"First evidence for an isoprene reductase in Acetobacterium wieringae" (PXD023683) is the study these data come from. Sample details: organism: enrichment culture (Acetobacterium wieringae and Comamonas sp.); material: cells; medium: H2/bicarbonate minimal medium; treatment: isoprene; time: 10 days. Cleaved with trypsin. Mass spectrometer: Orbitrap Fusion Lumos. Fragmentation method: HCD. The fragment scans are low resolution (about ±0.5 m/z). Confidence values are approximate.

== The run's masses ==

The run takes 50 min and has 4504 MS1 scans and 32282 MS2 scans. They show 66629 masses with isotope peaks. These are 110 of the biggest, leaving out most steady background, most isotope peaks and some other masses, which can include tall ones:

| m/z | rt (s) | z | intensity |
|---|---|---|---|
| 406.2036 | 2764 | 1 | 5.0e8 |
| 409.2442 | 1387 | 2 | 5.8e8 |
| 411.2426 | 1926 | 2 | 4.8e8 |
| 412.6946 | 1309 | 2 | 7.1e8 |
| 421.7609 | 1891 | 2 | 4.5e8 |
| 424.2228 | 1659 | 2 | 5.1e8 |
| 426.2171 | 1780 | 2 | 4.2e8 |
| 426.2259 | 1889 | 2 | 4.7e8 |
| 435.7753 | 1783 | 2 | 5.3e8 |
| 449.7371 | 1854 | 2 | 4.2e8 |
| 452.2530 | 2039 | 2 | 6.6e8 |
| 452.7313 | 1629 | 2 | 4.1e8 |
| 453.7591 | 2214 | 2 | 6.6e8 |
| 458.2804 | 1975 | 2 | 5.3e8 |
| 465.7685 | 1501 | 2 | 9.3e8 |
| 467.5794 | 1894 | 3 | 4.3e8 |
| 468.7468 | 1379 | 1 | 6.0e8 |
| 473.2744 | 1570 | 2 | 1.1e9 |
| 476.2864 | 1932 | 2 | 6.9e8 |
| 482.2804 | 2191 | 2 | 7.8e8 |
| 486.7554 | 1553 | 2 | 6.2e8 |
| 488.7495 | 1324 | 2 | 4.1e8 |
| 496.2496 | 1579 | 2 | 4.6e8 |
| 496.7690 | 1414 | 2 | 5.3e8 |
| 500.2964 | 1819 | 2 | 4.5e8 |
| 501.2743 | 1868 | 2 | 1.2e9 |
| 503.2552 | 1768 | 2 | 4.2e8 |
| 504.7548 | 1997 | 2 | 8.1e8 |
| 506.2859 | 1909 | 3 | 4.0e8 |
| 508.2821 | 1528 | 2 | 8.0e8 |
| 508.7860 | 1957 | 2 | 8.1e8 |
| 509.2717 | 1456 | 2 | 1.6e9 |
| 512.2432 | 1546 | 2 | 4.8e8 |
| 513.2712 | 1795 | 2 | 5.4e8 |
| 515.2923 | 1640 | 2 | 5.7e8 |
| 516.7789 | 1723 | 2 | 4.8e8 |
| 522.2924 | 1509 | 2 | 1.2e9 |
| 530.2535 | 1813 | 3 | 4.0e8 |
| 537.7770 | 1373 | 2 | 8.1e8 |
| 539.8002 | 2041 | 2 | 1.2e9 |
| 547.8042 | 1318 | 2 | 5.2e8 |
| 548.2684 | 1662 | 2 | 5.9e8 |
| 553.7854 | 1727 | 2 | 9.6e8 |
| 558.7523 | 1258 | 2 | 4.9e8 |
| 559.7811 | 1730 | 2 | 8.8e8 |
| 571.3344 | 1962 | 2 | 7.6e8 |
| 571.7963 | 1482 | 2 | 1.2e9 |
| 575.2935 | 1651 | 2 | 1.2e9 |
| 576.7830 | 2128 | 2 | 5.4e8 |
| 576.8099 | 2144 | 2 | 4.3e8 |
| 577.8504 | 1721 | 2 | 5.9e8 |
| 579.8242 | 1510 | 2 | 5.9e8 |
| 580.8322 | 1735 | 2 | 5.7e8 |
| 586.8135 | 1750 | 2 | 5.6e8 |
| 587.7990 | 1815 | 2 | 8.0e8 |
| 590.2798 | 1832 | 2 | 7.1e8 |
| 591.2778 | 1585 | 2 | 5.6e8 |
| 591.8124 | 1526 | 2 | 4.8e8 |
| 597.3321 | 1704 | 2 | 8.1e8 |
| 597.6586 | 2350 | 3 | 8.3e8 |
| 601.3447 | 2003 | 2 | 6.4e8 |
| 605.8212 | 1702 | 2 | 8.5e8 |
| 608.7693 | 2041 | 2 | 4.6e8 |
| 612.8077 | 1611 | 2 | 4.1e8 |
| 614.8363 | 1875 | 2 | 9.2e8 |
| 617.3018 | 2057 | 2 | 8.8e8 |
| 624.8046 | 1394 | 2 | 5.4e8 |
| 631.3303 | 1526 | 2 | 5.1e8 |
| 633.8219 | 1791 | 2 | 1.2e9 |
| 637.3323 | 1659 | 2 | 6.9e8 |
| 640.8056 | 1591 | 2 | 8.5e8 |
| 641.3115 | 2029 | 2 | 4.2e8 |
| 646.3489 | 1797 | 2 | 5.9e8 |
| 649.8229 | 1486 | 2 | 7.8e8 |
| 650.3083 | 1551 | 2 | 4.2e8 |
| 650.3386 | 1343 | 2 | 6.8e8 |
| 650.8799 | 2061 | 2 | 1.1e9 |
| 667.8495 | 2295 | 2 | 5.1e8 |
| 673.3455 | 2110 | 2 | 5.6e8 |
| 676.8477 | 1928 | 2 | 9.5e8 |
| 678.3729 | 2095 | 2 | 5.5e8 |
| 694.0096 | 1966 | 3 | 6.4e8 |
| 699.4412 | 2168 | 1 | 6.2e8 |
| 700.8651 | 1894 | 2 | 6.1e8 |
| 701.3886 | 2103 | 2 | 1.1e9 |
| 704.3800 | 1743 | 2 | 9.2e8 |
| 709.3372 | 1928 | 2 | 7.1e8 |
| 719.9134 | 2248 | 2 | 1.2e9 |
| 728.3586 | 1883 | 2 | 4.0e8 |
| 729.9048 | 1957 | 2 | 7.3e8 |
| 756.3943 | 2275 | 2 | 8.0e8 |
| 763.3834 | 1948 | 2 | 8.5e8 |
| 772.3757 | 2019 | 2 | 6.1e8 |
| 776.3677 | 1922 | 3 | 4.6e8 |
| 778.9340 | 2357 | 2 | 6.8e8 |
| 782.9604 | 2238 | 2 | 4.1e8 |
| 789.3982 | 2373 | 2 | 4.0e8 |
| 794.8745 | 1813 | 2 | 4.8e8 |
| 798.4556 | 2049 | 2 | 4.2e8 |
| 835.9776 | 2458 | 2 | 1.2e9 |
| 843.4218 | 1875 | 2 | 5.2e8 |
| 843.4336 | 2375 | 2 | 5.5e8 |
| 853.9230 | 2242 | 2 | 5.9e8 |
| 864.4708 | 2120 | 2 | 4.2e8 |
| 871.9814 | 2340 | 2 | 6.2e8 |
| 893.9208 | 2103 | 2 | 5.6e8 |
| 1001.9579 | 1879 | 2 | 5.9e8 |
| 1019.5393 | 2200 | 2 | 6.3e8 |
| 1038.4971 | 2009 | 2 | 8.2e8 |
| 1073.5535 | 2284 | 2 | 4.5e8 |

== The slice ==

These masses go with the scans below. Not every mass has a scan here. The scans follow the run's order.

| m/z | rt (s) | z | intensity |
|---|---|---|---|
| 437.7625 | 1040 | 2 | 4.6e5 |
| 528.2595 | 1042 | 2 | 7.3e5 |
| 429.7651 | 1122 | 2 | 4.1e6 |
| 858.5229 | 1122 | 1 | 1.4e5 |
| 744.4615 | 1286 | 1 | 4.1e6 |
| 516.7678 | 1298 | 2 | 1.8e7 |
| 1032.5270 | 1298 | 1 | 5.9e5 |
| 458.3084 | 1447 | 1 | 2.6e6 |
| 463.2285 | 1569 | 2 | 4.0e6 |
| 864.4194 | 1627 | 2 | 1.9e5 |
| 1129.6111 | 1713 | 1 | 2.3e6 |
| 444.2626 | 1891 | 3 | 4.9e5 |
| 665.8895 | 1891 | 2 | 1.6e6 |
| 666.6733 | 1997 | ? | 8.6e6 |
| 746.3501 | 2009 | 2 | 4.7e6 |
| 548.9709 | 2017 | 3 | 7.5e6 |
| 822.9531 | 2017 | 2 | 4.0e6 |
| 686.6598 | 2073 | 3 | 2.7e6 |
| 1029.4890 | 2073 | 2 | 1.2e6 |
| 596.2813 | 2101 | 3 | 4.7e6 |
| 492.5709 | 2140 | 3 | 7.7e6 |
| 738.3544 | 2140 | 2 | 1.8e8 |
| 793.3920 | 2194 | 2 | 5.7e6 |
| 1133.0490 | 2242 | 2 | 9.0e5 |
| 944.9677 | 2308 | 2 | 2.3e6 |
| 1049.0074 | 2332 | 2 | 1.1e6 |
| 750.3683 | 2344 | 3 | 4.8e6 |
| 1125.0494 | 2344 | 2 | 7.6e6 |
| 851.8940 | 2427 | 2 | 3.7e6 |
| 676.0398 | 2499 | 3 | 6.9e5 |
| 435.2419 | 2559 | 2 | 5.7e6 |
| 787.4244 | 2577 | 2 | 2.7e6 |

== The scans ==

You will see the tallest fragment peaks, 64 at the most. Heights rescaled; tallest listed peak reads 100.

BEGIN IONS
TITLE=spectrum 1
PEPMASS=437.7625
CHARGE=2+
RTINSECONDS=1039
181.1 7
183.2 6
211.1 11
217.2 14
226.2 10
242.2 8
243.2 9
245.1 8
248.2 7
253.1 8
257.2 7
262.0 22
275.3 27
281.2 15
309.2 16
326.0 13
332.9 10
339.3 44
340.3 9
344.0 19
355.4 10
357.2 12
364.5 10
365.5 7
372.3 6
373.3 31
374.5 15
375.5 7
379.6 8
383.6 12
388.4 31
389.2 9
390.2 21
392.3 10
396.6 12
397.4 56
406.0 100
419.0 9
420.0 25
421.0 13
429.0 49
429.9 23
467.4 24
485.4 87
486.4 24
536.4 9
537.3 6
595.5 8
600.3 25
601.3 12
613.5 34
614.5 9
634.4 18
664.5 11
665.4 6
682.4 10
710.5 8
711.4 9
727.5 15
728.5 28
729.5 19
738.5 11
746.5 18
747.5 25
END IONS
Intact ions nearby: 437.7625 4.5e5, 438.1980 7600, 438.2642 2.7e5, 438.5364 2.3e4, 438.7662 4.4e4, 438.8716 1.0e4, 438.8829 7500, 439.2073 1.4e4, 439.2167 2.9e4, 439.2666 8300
Interpreted peaks:
m/z 275.3: y2
m/z 388.4: y3
m/z 485.4: y4
m/z 613.5: y5
m/z 727.5: y6
m/z 262.0: b2
m/z 390.2: b3
m/z 600.3: b5
m/z 728.5: b6
m/z 257.2: y2-18
m/z 595.5: y5-18
m/z 245.1: b2-17
m/z 372.3: b3-18
m/z 373.3: b3-17
m/z 711.4: b6-17
m/z 710.5: y6-17 or b6-18
m/z 429.0: precursor-18^2
m/z 389.2: y3+i
m/z 486.4: y4+i
m/z 601.3: b5+i
m/z 614.5: y5+i
Peptide matches:
1) M(ox)NKPLKK (95%)

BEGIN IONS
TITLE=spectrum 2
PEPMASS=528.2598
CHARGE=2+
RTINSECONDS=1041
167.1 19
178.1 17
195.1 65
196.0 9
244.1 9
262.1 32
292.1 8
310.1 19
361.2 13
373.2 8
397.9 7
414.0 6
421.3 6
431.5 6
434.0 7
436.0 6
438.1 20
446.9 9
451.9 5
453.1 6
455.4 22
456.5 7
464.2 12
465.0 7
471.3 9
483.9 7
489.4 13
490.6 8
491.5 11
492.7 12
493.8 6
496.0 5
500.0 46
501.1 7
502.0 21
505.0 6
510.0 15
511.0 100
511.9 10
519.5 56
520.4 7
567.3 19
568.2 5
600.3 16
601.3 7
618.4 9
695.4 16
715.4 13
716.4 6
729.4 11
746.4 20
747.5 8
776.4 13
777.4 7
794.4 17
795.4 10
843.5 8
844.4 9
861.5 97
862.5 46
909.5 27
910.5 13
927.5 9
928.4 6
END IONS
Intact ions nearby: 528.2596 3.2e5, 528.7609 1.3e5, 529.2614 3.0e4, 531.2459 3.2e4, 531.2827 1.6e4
Interpreted peaks:
m/z 262.1: y2
m/z 361.2: y3
m/z 489.4: y4
m/z 618.4: y5
m/z 746.4: y6
m/z 861.5: y7
m/z 431.5: y7^2
m/z 500.0: y8^2
m/z 195.1: b2
m/z 310.1: b3
m/z 438.1: b4
m/z 567.3: b5
m/z 695.4: b6
m/z 794.4: b7
m/z 909.5: b8
m/z 455.4: b8^2
m/z 244.1: y2-18
m/z 600.3: y5-18
m/z 729.4: y6-17
m/z 843.5: y7-18
m/z 844.4: y7-17
m/z 292.1: b3-18
m/z 421.3: b4-17
m/z 776.4: b7-18
m/z 167.1: a2
m/z 519.5: precursor-18^2
m/z 568.2: b5+i
m/z 747.5: y6+i
m/z 795.4: b7+i
m/z 862.5: y7+i
m/z 910.5: b8+i
Peptide matches:
1) GHDQEKVDK (99%)

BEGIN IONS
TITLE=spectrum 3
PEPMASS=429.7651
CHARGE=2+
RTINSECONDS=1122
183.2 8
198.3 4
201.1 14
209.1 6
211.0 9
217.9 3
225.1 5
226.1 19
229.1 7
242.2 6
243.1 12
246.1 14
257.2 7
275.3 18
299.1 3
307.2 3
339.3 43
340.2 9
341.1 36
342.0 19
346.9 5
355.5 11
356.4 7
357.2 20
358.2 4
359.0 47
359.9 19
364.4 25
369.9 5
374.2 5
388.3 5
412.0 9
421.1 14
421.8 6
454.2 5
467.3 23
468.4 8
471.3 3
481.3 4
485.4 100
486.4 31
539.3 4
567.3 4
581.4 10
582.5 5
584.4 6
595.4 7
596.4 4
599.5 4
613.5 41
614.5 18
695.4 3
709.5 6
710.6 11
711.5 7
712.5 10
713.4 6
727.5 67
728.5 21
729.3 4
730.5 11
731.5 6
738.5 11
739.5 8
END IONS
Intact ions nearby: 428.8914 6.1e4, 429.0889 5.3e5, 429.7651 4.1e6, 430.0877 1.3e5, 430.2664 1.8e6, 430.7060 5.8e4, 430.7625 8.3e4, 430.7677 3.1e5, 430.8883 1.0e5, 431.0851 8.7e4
Against scan 1, the neutral mass is about 15.99 Da lighter. Recurring here: that scan's y2, y3, y4, y5 and y6. Moved by the same mass: that scan's b2 to 246.1, b3 to 374.2, b5 to 584.4, b6 to 712.5.
Interpreted peaks:
m/z 275.3: y2
m/z 388.3: y3
m/z 485.4: y4
m/z 243.1: y4^2
m/z 613.5: y5
m/z 727.5: y6
m/z 364.4: y6^2
m/z 246.1: b2
m/z 374.2: b3
m/z 471.3: b4
m/z 584.4: b5
m/z 712.5: b6
m/z 257.2: y2-18
m/z 467.3: y4-18
m/z 595.4: y5-18
m/z 709.5: y6-18
m/z 229.1: b2-17
m/z 357.2: b3-17
m/z 454.2: b4-17
m/z 567.3: b5-17
m/z 695.4: b6-17
m/z 358.2: b3-17+i
m/z 486.4: y4+i
m/z 614.5: y5+i
m/z 728.5: y6+i
Peptide matches:
1) MNKPLKK (90%)

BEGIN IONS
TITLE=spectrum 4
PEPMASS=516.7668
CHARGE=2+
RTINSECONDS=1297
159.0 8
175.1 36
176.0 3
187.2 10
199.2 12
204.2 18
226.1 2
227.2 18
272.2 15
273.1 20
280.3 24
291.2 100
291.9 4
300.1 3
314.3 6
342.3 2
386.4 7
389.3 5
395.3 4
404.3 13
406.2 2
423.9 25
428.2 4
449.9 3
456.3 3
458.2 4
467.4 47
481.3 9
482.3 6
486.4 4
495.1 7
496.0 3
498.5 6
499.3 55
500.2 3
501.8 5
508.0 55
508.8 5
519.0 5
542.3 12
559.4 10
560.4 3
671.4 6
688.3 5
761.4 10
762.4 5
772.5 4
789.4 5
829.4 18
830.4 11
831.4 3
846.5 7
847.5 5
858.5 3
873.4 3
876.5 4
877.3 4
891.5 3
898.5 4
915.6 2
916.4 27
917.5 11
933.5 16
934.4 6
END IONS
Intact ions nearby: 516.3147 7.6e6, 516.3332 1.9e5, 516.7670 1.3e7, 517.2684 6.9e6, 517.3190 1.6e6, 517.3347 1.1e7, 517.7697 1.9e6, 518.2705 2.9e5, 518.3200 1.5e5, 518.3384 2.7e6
Interpreted peaks:
m/z 175.1: y1
m/z 272.2: y2
m/z 428.2: y3
m/z 559.4: y4
m/z 280.3: y4^2
m/z 688.3: y5
m/z 789.4: y6
m/z 395.3: y6^2
m/z 846.5: y7
m/z 423.9: y7^2
m/z 933.5: y8
m/z 467.4: y8^2
m/z 187.2: b2
m/z 761.4: b7
m/z 858.5: b8
m/z 542.3: y4-17
m/z 671.4: y5-17
m/z 772.5: y6-17
m/z 829.4: y7-17
m/z 916.4: y8-17
m/z 226.1: b3-18
m/z 227.2: b3-17
m/z 456.3: b5-18
m/z 159.0: a2
m/z 508.0: precursor-18^2
m/z 560.4: y4+i
m/z 762.4: b7+i
m/z 830.4: y7-17+i
m/z 917.5: y8-17+i
m/z 934.4: y8+i
Peptide matches:
1) VSGTEMRPR (99%)

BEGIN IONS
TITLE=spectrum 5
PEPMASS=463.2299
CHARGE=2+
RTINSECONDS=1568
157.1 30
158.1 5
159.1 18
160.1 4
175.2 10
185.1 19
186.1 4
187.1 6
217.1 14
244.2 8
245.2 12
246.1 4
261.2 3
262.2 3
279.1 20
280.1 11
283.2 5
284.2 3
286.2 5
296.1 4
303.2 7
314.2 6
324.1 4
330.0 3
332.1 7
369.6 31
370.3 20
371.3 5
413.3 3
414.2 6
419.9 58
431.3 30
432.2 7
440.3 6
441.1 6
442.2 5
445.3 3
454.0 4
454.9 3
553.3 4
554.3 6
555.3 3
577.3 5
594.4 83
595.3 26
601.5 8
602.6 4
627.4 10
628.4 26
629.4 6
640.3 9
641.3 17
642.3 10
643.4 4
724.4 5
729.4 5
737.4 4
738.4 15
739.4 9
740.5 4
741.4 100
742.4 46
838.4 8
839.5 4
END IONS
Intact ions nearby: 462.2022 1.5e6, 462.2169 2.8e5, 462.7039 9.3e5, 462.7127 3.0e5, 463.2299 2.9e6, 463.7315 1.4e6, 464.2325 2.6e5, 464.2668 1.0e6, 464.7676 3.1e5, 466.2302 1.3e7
Interpreted peaks:
m/z 175.2: y1
m/z 303.2: y2
m/z 431.3: y3
m/z 594.4: y4
m/z 741.4: y5
m/z 838.4: y6
m/z 419.9: y6^2
m/z 185.1: b2
m/z 332.1: b3
m/z 286.2: y2-17
m/z 413.3: y3-18
m/z 414.2: y3-17
m/z 577.3: y4-17
m/z 724.4: y5-17
m/z 314.2: b3-18
m/z 157.1: a2
m/z 432.2: y3+i
m/z 595.3: y4+i
m/z 742.4: y5+i
m/z 839.5: y6+i
Peptide matches:
1) SPFYQQR (99%)

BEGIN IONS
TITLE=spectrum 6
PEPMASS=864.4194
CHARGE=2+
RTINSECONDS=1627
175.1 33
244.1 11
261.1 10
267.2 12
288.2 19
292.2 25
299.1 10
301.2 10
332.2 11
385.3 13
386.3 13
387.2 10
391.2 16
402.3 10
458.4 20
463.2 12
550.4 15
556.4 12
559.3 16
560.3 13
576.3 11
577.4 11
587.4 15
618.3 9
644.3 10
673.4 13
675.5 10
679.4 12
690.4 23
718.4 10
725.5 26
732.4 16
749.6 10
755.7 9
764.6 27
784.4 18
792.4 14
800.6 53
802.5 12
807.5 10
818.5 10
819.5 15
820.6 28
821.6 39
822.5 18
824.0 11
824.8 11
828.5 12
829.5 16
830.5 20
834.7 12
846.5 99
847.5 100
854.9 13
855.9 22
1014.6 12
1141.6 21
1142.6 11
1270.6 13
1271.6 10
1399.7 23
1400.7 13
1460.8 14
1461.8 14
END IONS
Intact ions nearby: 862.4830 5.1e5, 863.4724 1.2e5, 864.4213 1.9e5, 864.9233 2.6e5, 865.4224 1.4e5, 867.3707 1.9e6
Interpreted peaks:
m/z 261.1: y2
m/z 463.2: y4
m/z 550.4: y5
m/z 679.4: y6
m/z 792.4: y7
m/z 1141.6: y10
m/z 1270.6: y11
m/z 1399.7: y12
m/z 764.6: y13^2
m/z 458.4: b4
m/z 587.4: b5
m/z 644.3: b6
m/z 807.5: b7
m/z 301.2: a3
m/z 559.3: a5
m/z 1142.6: y10+i
m/z 1271.6: y11+i
m/z 1400.7: y12+i
Peptide matches:
1) SLKEEGYEIESTTNK (99%)

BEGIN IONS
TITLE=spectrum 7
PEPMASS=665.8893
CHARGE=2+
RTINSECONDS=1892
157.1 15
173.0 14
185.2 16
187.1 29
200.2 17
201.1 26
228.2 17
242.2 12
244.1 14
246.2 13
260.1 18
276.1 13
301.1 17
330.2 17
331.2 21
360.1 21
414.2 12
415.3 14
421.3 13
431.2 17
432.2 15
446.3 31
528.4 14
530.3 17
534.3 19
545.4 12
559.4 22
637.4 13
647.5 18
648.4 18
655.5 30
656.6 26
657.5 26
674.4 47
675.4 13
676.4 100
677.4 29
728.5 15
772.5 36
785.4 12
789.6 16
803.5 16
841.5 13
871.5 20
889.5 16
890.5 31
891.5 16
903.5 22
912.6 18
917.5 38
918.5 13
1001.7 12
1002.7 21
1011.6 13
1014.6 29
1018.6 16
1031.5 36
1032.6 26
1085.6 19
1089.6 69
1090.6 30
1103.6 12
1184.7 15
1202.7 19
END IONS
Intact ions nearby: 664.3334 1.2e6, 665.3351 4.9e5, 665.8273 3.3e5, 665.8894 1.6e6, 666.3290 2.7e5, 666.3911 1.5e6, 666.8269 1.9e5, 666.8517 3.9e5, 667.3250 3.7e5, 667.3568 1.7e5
Interpreted peaks:
m/z 246.2: y2
m/z 676.4: y6
m/z 789.6: y7
m/z 890.5: y8
m/z 1018.6: y9
m/z 1089.6: y10
m/z 545.4: y10^2
m/z 1202.7: y11
m/z 242.2: b2
m/z 655.5: b6
m/z 1014.6: b9
m/z 1085.6: b10
m/z 1184.7: b11
m/z 228.2: y2-18
m/z 415.3: y4-17
m/z 772.5: y7-17
m/z 637.4: b6-18
m/z 871.5: a8
m/z 677.4: y6+i
m/z 891.5: y8+i
m/z 1090.6: y10+i
Peptide matches:
1) KIAQTIPFDAVK (99%)

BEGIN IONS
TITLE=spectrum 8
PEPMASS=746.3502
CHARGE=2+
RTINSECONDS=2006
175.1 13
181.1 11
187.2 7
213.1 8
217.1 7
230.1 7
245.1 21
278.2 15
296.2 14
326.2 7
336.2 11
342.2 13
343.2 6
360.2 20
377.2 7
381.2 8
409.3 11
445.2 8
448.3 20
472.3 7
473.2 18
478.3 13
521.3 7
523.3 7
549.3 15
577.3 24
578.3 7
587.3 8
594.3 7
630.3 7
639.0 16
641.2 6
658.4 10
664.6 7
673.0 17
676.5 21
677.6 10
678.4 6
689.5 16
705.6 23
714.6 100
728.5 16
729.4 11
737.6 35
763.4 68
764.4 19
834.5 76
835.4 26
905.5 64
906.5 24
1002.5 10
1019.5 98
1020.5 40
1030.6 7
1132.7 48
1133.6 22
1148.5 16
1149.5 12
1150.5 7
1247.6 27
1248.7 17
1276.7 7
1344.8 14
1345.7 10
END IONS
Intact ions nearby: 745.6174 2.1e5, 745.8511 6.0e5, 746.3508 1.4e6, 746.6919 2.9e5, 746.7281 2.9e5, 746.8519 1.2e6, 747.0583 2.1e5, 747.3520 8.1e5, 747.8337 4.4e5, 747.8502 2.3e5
Interpreted peaks:
m/z 175.1: y1
m/z 377.2: y3
m/z 448.3: y4
m/z 577.3: y5
m/z 676.5: y6
m/z 763.4: y7
m/z 834.5: y8
m/z 905.5: y9
m/z 1019.5: y10
m/z 1132.7: y11
m/z 1247.6: y12
m/z 1344.8: y13
m/z 673.0: y13^2
m/z 245.1: b2
m/z 360.2: b3
m/z 473.2: b4
m/z 587.3: b5
m/z 658.4: b6
m/z 729.4: b7
m/z 1002.5: y10-17
m/z 342.2: b3-18
m/z 641.2: b6-17
m/z 217.1: a2
m/z 445.2: a4
m/z 630.3: a6
m/z 737.6: precursor-18^2
m/z 578.3: y5+i
m/z 677.6: y6+i
m/z 764.4: y7+i
m/z 835.4: y8+i
m/z 906.5: y9+i
m/z 1020.5: y10+i
m/z 1133.6: y11+i
m/z 1248.7: y12+i
m/z 1345.7: y13+i
Peptide matches:
1) M(ox)PDLNAASVEAAMR (99%)

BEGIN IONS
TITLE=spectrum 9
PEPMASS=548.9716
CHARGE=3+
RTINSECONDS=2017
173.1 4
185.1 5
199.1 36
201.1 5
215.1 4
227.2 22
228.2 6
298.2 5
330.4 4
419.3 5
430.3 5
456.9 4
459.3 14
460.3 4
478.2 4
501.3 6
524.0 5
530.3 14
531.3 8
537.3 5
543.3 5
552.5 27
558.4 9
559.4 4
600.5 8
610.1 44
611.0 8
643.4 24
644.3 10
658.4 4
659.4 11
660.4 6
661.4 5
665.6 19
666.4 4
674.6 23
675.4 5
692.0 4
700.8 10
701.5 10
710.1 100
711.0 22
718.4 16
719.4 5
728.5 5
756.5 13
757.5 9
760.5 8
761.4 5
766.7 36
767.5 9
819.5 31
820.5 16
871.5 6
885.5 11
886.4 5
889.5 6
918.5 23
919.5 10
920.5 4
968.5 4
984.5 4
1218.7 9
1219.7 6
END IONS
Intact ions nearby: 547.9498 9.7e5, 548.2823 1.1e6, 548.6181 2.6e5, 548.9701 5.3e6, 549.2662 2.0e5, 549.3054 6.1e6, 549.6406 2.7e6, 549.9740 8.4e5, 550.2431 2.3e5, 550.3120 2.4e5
Interpreted peaks:
m/z 419.3: y3
m/z 718.4: y6
m/z 819.5: y7
m/z 918.5: y8
m/z 524.0: y9^2
m/z 552.5: y10^2
m/z 1218.7: y11
m/z 610.1: y11^2
m/z 674.6: y12^2
m/z 710.1: y13^2
m/z 766.7: y14^2
m/z 227.2: b2
m/z 298.2: b3
m/z 984.5: b10
m/z 530.3: y4-18
m/z 643.4: y5-18
m/z 665.6: y12-18^2
m/z 199.1: a2
m/z 644.3: y5-18+i
m/z 719.4: y6+i
m/z 820.5: y7+i
m/z 919.5: y8+i
m/z 1219.7: y11+i
Peptide matches:
1) ILAEN(deam)GKVTGIELMR (95%)

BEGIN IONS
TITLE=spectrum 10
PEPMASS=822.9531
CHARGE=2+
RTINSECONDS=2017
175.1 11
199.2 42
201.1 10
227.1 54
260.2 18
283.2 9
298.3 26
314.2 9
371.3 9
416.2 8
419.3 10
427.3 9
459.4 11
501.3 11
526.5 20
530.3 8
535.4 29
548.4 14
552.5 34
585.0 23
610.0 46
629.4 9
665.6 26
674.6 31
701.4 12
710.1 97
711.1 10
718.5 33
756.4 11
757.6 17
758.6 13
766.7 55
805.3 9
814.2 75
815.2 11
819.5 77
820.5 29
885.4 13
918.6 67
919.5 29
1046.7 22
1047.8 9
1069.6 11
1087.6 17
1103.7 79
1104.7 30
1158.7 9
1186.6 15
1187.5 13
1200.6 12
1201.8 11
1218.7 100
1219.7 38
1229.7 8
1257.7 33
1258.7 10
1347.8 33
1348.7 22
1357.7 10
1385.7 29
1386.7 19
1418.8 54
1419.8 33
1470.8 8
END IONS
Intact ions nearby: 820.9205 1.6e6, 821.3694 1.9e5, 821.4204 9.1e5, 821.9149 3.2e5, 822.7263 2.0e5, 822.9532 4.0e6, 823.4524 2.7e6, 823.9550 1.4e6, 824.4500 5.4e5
Same neutral mass as scan 9, in a different charge state and at about the same time. Shared peaks include that scan's y7, y8, y10^2, y11, y11^2, y12^2, y13^2 and y14^2.
Interpreted peaks:
m/z 175.1: y1
m/z 419.3: y3
m/z 548.4: y4
m/z 718.5: y6
m/z 819.5: y7
m/z 918.6: y8
m/z 1046.7: y9
m/z 1103.7: y10
m/z 552.5: y10^2
m/z 1218.7: y11
m/z 610.0: y11^2
m/z 1347.8: y12
m/z 674.6: y12^2
m/z 1418.8: y13
m/z 710.1: y13^2
m/z 766.7: y14^2
m/z 227.1: b2
m/z 298.3: b3
m/z 427.3: b4
m/z 1470.8: b14
m/z 530.3: y4-18
m/z 701.4: y6-17
m/z 665.6: y12-18^2
m/z 757.6: y14-18^2
m/z 199.2: a2
m/z 814.2: precursor-18^2
m/z 820.5: y7+i
m/z 919.5: y8+i
m/z 1047.8: y9+i
m/z 1104.7: y10+i
m/z 1219.7: y11+i
m/z 1348.7: y12+i
m/z 1419.8: y13+i
Peptide matches:
1) ILAEN(deam)GKVTGIELMR (98%)

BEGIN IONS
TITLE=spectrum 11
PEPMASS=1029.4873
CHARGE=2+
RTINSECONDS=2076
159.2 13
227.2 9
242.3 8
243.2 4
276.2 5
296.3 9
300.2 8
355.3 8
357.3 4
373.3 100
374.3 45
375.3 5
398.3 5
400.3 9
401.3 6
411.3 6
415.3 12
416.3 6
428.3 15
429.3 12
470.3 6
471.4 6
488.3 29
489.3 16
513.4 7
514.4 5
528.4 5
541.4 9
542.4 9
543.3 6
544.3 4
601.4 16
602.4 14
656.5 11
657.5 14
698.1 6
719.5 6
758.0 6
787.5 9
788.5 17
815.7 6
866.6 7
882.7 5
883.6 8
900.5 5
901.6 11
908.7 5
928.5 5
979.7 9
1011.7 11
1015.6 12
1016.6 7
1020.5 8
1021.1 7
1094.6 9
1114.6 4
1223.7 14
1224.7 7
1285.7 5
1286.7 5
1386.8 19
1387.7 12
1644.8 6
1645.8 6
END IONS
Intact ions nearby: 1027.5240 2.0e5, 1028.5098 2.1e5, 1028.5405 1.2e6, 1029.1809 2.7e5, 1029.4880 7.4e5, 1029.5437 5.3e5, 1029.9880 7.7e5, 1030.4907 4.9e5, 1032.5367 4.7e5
Interpreted peaks:
m/z 719.5: y6
m/z 866.6: y7
m/z 979.7: y8
m/z 1094.6: y9
m/z 1223.7: y10
m/z 1386.8: y11
m/z 758.0: y12^2
m/z 815.7: y13^2
m/z 908.7: y15^2
m/z 357.3: y3-18
m/z 296.3: b3-18
m/z 411.3: b4-18
m/z 1020.5: precursor-18^2
m/z 1224.7: y10+i
m/z 1387.7: y11+i
Peptide matches:
1) ELADDKYEDLFSQESIR (99%)

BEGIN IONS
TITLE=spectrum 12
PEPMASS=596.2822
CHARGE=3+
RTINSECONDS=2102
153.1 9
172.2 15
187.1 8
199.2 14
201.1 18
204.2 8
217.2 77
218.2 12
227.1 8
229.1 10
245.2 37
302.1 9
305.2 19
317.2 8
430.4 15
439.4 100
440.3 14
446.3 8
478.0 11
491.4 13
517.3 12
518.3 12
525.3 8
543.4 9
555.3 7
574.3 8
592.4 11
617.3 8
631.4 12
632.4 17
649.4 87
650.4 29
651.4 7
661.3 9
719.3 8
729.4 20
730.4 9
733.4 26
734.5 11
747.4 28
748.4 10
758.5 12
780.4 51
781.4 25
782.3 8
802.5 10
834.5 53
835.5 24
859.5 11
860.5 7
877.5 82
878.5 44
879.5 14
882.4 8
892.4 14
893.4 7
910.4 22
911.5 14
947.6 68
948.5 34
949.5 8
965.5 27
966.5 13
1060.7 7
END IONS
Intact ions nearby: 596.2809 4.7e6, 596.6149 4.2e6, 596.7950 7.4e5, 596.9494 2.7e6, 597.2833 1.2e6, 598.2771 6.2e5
Interpreted peaks:
m/z 204.2: y2
m/z 305.2: y3
m/z 491.4: y5
m/z 592.4: y6
m/z 649.4: y7
m/z 780.4: y8
m/z 877.5: y9
m/z 439.4: y9^2
m/z 543.4: b6
m/z 747.4: b8
m/z 910.4: b9
m/z 187.1: y2-17
m/z 574.3: y6-18
m/z 631.4: y7-18
m/z 632.4: y7-17
m/z 859.5: y9-18
m/z 430.4: y9-18^2
m/z 525.3: b6-18
m/z 729.4: b8-18
m/z 892.4: b9-18
m/z 719.3: a8
m/z 650.4: y7+i
m/z 730.4: b8-18+i
m/z 748.4: b8+i
m/z 781.4: y8+i
m/z 860.5: y9-18+i
m/z 878.5: y9+i
m/z 893.4: b9-18+i
m/z 911.5: b9+i
Peptide matches:
1) AGLGEDFGYPMGTSVTGK (99%)

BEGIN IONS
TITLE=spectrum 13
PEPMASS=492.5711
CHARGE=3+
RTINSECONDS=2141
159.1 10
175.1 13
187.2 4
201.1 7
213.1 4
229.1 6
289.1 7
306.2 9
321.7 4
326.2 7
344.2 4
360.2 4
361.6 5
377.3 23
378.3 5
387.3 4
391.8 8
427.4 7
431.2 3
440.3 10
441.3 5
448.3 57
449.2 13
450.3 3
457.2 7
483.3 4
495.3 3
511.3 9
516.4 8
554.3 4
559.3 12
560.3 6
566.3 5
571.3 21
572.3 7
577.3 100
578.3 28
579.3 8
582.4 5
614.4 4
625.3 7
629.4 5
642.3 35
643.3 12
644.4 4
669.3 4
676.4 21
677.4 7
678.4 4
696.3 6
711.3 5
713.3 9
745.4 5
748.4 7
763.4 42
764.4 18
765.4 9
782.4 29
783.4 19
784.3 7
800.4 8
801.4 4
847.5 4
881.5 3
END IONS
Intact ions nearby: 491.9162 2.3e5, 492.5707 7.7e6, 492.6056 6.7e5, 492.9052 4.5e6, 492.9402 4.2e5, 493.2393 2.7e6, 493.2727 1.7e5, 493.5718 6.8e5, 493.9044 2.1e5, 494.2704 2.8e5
Compared with scan 8, the neutral mass is about 15.99 Da lighter. Shared peaks include scan 8's y1, y3, y4, y5, y6 and y7. Shifted by that mass: that scan's b2 to 229.1, b3 to 344.2, b4 to 457.2, b5 to 571.3, b6 to 642.3.
Interpreted peaks:
m/z 175.1: y1
m/z 306.2: y2
m/z 377.3: y3
m/z 448.3: y4
m/z 577.3: y5
m/z 676.4: y6
m/z 763.4: y7
m/z 229.1: b2
m/z 344.2: b3
m/z 457.2: b4
m/z 571.3: b5
m/z 642.3: b6
m/z 713.3: b7
m/z 800.4: b8
m/z 360.2: y3-17
m/z 431.2: y4-17
m/z 559.3: y5-18
m/z 745.4: y7-18
m/z 440.3: b4-17
m/z 554.3: b5-17
m/z 625.3: b6-17
m/z 696.3: b7-17
m/z 782.4: b8-18
m/z 201.1: a2
m/z 378.3: y3+i
m/z 449.2: y4+i
m/z 572.3: b5+i
m/z 578.3: y5+i
m/z 643.3: b6+i
m/z 677.4: y6+i
m/z 764.4: y7+i
m/z 801.4: b8+i
Peptide matches:
1) MPDLNAASVEAAMR (99%)

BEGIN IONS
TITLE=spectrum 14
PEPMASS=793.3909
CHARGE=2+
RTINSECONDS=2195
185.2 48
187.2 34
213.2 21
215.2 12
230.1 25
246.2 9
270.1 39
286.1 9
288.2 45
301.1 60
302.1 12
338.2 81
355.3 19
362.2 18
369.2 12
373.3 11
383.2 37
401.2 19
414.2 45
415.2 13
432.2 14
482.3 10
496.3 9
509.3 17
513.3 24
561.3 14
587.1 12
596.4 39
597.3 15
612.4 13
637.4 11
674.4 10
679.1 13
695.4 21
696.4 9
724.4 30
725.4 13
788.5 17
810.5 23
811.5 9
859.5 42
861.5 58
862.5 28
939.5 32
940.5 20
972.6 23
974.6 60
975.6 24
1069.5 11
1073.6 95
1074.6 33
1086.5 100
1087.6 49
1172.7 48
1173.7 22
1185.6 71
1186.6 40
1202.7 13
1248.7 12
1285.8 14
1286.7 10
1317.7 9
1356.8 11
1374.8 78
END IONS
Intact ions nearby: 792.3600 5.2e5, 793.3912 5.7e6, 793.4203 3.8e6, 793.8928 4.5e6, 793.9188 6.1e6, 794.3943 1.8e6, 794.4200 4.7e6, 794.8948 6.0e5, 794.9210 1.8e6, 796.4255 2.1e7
Interpreted peaks:
m/z 362.2: y3
m/z 509.3: y4
m/z 596.4: y5
m/z 695.4: y6
m/z 810.5: y7
m/z 939.5: y8
m/z 1086.5: y9
m/z 1185.6: y10
m/z 187.2: b2
m/z 288.2: b3
m/z 401.2: b4
m/z 230.1: y2-18
m/z 1069.5: y9-17
m/z 270.1: b3-18
m/z 383.2: b4-18
m/z 482.3: b5-18
m/z 972.6: b9-18
m/z 373.3: a4
m/z 597.3: y5+i
m/z 696.4: y6+i
m/z 811.5: y7+i
m/z 940.5: y8+i
m/z 1087.6: y9+i
m/z 1186.6: y10+i
Peptide matches:
1) GETIVFEDVSFNTK (99%)

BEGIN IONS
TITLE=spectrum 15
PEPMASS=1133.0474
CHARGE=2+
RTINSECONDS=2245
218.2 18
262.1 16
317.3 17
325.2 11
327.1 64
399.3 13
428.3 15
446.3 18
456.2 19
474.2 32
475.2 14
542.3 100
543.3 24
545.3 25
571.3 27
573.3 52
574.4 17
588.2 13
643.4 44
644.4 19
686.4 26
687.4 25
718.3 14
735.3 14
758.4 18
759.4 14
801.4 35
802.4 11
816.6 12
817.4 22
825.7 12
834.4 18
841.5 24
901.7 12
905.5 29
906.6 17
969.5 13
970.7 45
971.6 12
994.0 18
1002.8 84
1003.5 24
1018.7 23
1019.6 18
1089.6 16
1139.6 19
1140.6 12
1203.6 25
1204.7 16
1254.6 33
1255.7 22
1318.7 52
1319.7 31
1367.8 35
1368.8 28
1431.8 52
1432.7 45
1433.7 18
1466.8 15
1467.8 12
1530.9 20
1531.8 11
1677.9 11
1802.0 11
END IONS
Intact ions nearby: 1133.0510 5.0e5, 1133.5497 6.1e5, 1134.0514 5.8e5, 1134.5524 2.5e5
Interpreted peaks:
m/z 218.2: y2
m/z 317.3: y3
m/z 542.3: y5
m/z 643.4: y6
m/z 758.4: y7
m/z 905.5: y8
m/z 1018.7: y9
m/z 1089.6: y10
m/z 545.3: y10^2
m/z 1203.6: y11
m/z 1318.7: y12
m/z 1431.8: y13
m/z 1530.9: y14
m/z 1677.9: y15
m/z 1002.8: y19^2
m/z 262.1: b2
m/z 588.2: b6
m/z 735.3: b7
m/z 834.4: b8
m/z 428.3: y4-17
m/z 399.3: b4-17
m/z 456.2: b5-17
m/z 571.3: b6-17
m/z 718.3: b7-17
m/z 817.4: b8-17
m/z 543.3: y5+i
m/z 644.4: y6+i
m/z 906.6: y8+i
m/z 1019.6: y9+i
m/z 1204.7: y11+i
m/z 1319.7: y12+i
m/z 1432.7: y13+i
m/z 1531.8: y14+i
Peptide matches:
1) FNPGGDFVIDNAIM(ox)DTPQVAK (99%)

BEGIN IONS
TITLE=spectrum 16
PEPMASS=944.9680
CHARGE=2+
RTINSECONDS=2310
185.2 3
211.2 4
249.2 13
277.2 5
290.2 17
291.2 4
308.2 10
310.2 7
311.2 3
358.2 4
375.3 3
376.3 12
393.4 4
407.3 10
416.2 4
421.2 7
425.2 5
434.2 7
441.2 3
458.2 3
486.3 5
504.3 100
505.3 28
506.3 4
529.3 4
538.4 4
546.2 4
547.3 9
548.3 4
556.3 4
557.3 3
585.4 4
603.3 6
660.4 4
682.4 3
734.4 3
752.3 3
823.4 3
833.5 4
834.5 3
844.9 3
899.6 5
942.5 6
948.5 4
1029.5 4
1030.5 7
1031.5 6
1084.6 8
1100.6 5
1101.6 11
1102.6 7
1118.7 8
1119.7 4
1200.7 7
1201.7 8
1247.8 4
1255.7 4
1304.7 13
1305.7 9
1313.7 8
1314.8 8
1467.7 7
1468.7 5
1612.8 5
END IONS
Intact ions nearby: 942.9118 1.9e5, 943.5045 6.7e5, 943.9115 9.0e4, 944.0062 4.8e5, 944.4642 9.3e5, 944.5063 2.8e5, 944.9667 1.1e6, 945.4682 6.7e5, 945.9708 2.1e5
Interpreted peaks:
m/z 310.2: y2
m/z 407.3: y3
m/z 504.3: y4
m/z 603.3: y5
m/z 734.4: y6
m/z 833.5: y7
m/z 948.5: y8
m/z 1118.7: y10
m/z 1247.8: y11
m/z 1304.7: y12
m/z 1467.7: y13
m/z 308.2: b3
m/z 421.2: b4
m/z 486.3: y4-18
m/z 585.4: y5-18
m/z 1100.6: y10-18
m/z 1101.6: y10-17
m/z 290.2: b3-18
m/z 752.3: b7-18
m/z 393.4: a4
m/z 556.3: a5
m/z 505.3: y4+i
m/z 1102.6: y10-17+i
m/z 1119.7: y10+i
m/z 1305.7: y12+i
m/z 1468.7: y13+i
Peptide matches:
1) GSYLYGEGLDVMVPPYK isolated at M+1 (99%)

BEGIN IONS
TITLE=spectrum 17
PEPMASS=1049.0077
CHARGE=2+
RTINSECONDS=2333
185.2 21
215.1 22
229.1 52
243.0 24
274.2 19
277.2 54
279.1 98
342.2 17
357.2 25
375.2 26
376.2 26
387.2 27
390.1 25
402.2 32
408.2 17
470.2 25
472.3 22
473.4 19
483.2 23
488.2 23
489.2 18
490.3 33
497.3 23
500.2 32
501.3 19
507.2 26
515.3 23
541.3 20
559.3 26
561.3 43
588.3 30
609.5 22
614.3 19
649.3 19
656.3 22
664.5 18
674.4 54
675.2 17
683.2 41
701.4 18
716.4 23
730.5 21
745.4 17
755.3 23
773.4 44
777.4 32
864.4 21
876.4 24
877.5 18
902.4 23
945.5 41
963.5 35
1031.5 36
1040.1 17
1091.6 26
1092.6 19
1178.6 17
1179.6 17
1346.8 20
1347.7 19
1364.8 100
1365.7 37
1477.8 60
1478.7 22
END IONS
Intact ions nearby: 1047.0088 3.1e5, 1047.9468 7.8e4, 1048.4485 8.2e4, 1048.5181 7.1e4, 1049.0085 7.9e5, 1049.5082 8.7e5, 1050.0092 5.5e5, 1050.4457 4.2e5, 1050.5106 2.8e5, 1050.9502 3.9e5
Interpreted peaks:
m/z 279.1: y2
m/z 408.2: y3
m/z 507.2: y4
m/z 277.2: b2
m/z 376.2: b3
m/z 649.3: b6
m/z 777.4: b7
m/z 864.4: b8
m/z 963.5: b9
m/z 1091.6: b10
m/z 1178.6: b11
m/z 1364.8: b13
m/z 1477.8: b14
m/z 390.1: y3-18
m/z 945.5: b9-18
m/z 1040.1: precursor-18^2
m/z 1092.6: b10+i
m/z 1365.7: b13+i
m/z 1478.7: b14+i
Peptide matches:
1) IYVSEGQSVQSGELIVEME (99%)

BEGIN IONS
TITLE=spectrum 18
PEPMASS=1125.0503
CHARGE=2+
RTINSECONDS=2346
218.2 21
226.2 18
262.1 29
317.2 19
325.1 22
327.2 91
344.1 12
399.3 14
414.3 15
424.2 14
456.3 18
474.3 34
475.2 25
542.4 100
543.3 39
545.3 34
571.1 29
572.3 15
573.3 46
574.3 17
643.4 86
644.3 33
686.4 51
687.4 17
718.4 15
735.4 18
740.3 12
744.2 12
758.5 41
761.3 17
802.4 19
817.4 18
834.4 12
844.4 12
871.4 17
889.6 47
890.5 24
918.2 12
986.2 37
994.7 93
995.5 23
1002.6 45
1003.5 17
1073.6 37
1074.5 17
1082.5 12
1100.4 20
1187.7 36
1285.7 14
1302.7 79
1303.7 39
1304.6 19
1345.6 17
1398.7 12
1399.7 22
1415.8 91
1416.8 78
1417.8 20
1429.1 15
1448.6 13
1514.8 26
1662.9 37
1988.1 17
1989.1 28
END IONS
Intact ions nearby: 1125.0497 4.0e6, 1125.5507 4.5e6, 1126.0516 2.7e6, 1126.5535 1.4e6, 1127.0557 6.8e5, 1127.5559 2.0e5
Compared with scan 15, the neutral mass is about 15.99 Da lighter. The peaks in common include that scan's b2, b7, b8, y2, y3, y5, y6 and y7. Shifted by that mass: scan 15's y8 to 889.6, y9 to 1002.6, y10 to 1073.6, y11 to 1187.7, y12 to 1302.7.
Interpreted peaks:
m/z 218.2: y2
m/z 317.2: y3
m/z 542.4: y5
m/z 643.4: y6
m/z 758.5: y7
m/z 889.6: y8
m/z 1002.6: y9
m/z 1073.6: y10
m/z 1187.7: y11
m/z 1302.7: y12
m/z 1415.8: y13
m/z 1514.8: y14
m/z 1988.1: y19
m/z 994.7: y19^2
m/z 262.1: b2
m/z 735.4: b7
m/z 834.4: b8
m/z 740.3: y7-18
m/z 871.4: y8-18
m/z 1285.7: y12-17
m/z 1398.7: y13-17
m/z 399.3: b4-17
m/z 456.3: b5-17
m/z 571.1: b6-17
m/z 718.4: b7-17
m/z 817.4: b8-17
m/z 543.3: y5+i
m/z 572.3: b6-17+i
m/z 644.3: y6+i
m/z 890.5: y8+i
m/z 1003.5: y9+i
m/z 1074.5: y10+i
m/z 1303.7: y12+i
m/z 1416.8: y13+i
Peptide matches:
1) FNPGGDFVIDNAIMDTPQVAK (99%)

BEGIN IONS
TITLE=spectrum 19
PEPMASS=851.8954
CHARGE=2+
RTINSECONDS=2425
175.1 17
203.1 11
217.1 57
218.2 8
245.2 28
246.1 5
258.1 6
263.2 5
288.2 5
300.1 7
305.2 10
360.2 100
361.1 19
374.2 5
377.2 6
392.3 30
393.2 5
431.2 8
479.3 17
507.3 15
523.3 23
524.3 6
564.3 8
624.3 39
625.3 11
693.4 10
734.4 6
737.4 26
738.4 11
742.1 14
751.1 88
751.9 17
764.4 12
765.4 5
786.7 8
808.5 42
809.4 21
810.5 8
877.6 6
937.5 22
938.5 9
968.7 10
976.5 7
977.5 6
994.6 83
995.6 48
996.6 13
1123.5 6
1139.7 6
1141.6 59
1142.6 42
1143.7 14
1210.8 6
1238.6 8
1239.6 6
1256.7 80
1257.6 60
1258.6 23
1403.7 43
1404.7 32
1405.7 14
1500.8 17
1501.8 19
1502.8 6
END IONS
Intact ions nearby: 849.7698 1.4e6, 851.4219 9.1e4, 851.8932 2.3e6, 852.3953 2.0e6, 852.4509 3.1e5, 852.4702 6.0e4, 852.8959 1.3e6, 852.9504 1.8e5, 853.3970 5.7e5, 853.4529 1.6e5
Interpreted peaks:
m/z 305.2: y3
m/z 392.3: y4
m/z 523.3: y5
m/z 624.3: y6
m/z 737.4: y7
m/z 808.5: y8
m/z 937.5: y9
m/z 994.6: y10
m/z 1141.6: y11
m/z 1256.7: y12
m/z 1403.7: y13
m/z 1500.8: y14
m/z 751.1: y14^2
m/z 786.7: y15^2
m/z 203.1: b2
m/z 300.1: b3
m/z 288.2: y3-17
m/z 374.2: y4-18
m/z 976.5: y10-18
m/z 1123.5: y11-18
m/z 1238.6: y12-18
m/z 693.4: y13-18^2
m/z 742.1: y14-18^2
m/z 175.1: a2
m/z 393.2: y4+i
m/z 524.3: y5+i
m/z 625.3: y6+i
m/z 809.4: y8+i
m/z 938.5: y9+i
m/z 995.6: y10+i
m/z 1142.6: y11+i
m/z 1257.6: y12+i
m/z 1404.7: y13+i
m/z 1501.8: y14+i
Peptide matches:
1) MAPFDFGEALTMSGTK (99%)

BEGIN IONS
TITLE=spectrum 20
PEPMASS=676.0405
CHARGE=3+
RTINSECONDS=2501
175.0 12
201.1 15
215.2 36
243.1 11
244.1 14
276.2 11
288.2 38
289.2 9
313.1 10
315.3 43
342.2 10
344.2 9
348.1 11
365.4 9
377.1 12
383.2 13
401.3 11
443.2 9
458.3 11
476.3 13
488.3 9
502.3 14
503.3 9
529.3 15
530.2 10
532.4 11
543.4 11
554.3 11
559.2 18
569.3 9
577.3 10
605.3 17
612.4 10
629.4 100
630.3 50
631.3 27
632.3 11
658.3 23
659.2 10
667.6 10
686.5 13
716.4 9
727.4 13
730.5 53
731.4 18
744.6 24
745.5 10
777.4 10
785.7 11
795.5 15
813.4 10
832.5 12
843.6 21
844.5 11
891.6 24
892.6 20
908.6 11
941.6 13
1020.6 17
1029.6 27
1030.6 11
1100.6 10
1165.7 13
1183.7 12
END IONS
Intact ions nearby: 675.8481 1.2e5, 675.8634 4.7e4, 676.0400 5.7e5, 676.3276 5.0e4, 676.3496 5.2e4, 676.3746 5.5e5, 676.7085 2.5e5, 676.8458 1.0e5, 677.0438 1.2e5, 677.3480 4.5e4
Interpreted peaks:
m/z 175.0: y1
m/z 288.2: y2
m/z 532.4: y4
m/z 629.4: y5
m/z 315.3: y5^2
m/z 730.5: y6
m/z 843.6: y7
m/z 1029.6: y9
m/z 1100.6: y10
m/z 785.7: y14^2
m/z 344.2: b3
m/z 813.4: b7
m/z 1183.7: b11
m/z 612.4: y5-17
m/z 554.3: b5-18
m/z 795.5: b7-18
m/z 908.6: b8-18
m/z 1165.7: b11-18
m/z 215.2: a2
m/z 630.3: y5+i
m/z 731.4: y6+i
m/z 844.5: y7+i
m/z 1030.6: y9+i
Peptide matches:
1) ELTLDKLLAGELTPEDLR (99%)

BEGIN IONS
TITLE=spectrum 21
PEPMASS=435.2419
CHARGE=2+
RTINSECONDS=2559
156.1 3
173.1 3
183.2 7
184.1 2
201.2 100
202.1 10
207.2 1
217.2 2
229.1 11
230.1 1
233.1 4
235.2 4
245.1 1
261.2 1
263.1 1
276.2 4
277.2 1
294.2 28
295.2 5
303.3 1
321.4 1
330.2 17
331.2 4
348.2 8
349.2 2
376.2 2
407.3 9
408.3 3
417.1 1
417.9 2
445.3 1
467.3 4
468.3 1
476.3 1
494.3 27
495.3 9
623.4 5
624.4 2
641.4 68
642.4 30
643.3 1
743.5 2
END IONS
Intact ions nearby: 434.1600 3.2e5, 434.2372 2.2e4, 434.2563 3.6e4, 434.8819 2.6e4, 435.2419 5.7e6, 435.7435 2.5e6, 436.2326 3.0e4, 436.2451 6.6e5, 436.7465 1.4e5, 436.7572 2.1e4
Interpreted peaks:
m/z 294.2: y2
m/z 407.3: y3
m/z 494.3: y4
m/z 641.4: y5
m/z 229.1: b2
m/z 276.2: y2-18
m/z 623.4: y5-18
m/z 201.2: a2
m/z 348.2: a3
m/z 408.3: y3+i
m/z 495.3: y4+i
m/z 642.4: y5+i
Peptide matches:
1) DLFSLFK (99%)

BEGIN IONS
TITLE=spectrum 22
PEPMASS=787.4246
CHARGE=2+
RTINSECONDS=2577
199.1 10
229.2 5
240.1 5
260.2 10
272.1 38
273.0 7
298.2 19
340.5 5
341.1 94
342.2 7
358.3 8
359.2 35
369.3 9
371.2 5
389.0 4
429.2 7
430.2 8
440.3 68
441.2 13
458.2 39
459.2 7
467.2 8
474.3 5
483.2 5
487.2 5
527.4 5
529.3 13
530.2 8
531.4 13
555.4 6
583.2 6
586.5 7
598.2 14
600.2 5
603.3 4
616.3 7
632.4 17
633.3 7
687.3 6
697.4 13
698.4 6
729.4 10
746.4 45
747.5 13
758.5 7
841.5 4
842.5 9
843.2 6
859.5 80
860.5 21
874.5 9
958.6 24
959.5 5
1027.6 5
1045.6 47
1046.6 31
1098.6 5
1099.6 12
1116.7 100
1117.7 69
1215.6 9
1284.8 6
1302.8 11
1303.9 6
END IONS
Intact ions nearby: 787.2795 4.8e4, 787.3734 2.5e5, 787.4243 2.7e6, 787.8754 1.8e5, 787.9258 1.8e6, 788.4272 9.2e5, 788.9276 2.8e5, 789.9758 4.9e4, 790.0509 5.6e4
Interpreted peaks:
m/z 260.2: y2
m/z 474.3: y4
m/z 531.4: y5
m/z 632.4: y6
m/z 746.4: y7
m/z 859.5: y8
m/z 958.6: y9
m/z 1045.6: y10
m/z 1116.7: y11
m/z 1302.8: y13
m/z 272.1: b2
m/z 458.2: b4
m/z 529.3: b5
m/z 616.3: b6
m/z 729.4: y7-17
m/z 841.5: y8-18
m/z 842.5: y8-17
m/z 1027.6: y10-18
m/z 1098.6: y11-18
m/z 1099.6: y11-17
m/z 1284.8: y13-18
m/z 341.1: b3-18
m/z 440.3: b4-18
m/z 598.2: b6-18
m/z 697.4: b7-18
m/z 430.2: a4
m/z 687.3: a7
m/z 359.2: b3 or y3
m/z 1215.6: b12 or y12
m/z 441.2: b4-18+i
m/z 459.2: b4+i
m/z 633.3: y6+i
m/z 698.4: b7-18+i
m/z 747.5: y7+i
m/z 860.5: y8+i
m/z 959.5: y9+i
m/z 1046.6: y10+i
m/z 1117.7: y11+i
m/z 1303.9: y13+i
Peptide matches:
1) (carb)-VESVASVLNTGDVLK (85%)

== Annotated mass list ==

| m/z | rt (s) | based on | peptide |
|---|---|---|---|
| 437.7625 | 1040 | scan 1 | M(ox)NKPLKK |
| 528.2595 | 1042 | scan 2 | GHDQEKVDK |
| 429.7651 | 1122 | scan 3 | MNKPLKK |
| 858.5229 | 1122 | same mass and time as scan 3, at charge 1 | MNKPLKK |
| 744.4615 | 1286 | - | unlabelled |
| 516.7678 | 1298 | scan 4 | VSGTEMRPR |
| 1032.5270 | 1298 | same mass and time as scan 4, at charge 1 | VSGTEMRPR |
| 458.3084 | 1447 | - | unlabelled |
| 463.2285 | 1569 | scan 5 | SPFYQQR |
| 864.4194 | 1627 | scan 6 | SLKEEGYEIESTTNK |
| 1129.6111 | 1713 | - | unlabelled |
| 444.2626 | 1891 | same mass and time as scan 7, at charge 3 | KIAQTIPFDAVK |
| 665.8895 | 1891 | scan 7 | KIAQTIPFDAVK |
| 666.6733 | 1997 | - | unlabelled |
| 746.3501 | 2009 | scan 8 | M(ox)PDLNAASVEAAMR |
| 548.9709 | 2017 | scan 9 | ILAEN(deam)GKVTGIELMR |
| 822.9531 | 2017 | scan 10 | ILAEN(deam)GKVTGIELMR |
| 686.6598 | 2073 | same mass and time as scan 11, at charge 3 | ELADDKYEDLFSQESIR |
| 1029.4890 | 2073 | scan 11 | ELADDKYEDLFSQESIR |
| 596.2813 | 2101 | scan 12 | AGLGEDFGYPMGTSVTGK |
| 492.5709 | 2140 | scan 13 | MPDLNAASVEAAMR |
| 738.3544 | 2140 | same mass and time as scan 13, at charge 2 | MPDLNAASVEAAMR |
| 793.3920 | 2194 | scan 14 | GETIVFEDVSFNTK |
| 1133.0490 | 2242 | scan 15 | FNPGGDFVIDNAIM(ox)DTPQVAK |
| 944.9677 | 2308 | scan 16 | GSYLYGEGLDVMVPPYK isolated at M+1 |
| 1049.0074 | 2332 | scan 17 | IYVSEGQSVQSGELIVEME |
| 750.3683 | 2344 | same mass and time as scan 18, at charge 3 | FNPGGDFVIDNAIMDTPQVAK |
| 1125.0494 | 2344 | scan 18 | FNPGGDFVIDNAIMDTPQVAK |
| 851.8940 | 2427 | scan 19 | MAPFDFGEALTMSGTK |
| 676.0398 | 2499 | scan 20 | ELTLDKLLAGELTPEDLR |
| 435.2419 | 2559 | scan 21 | DLFSLFK |
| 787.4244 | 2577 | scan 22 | (carb)-VESVASVLNTGDVLK |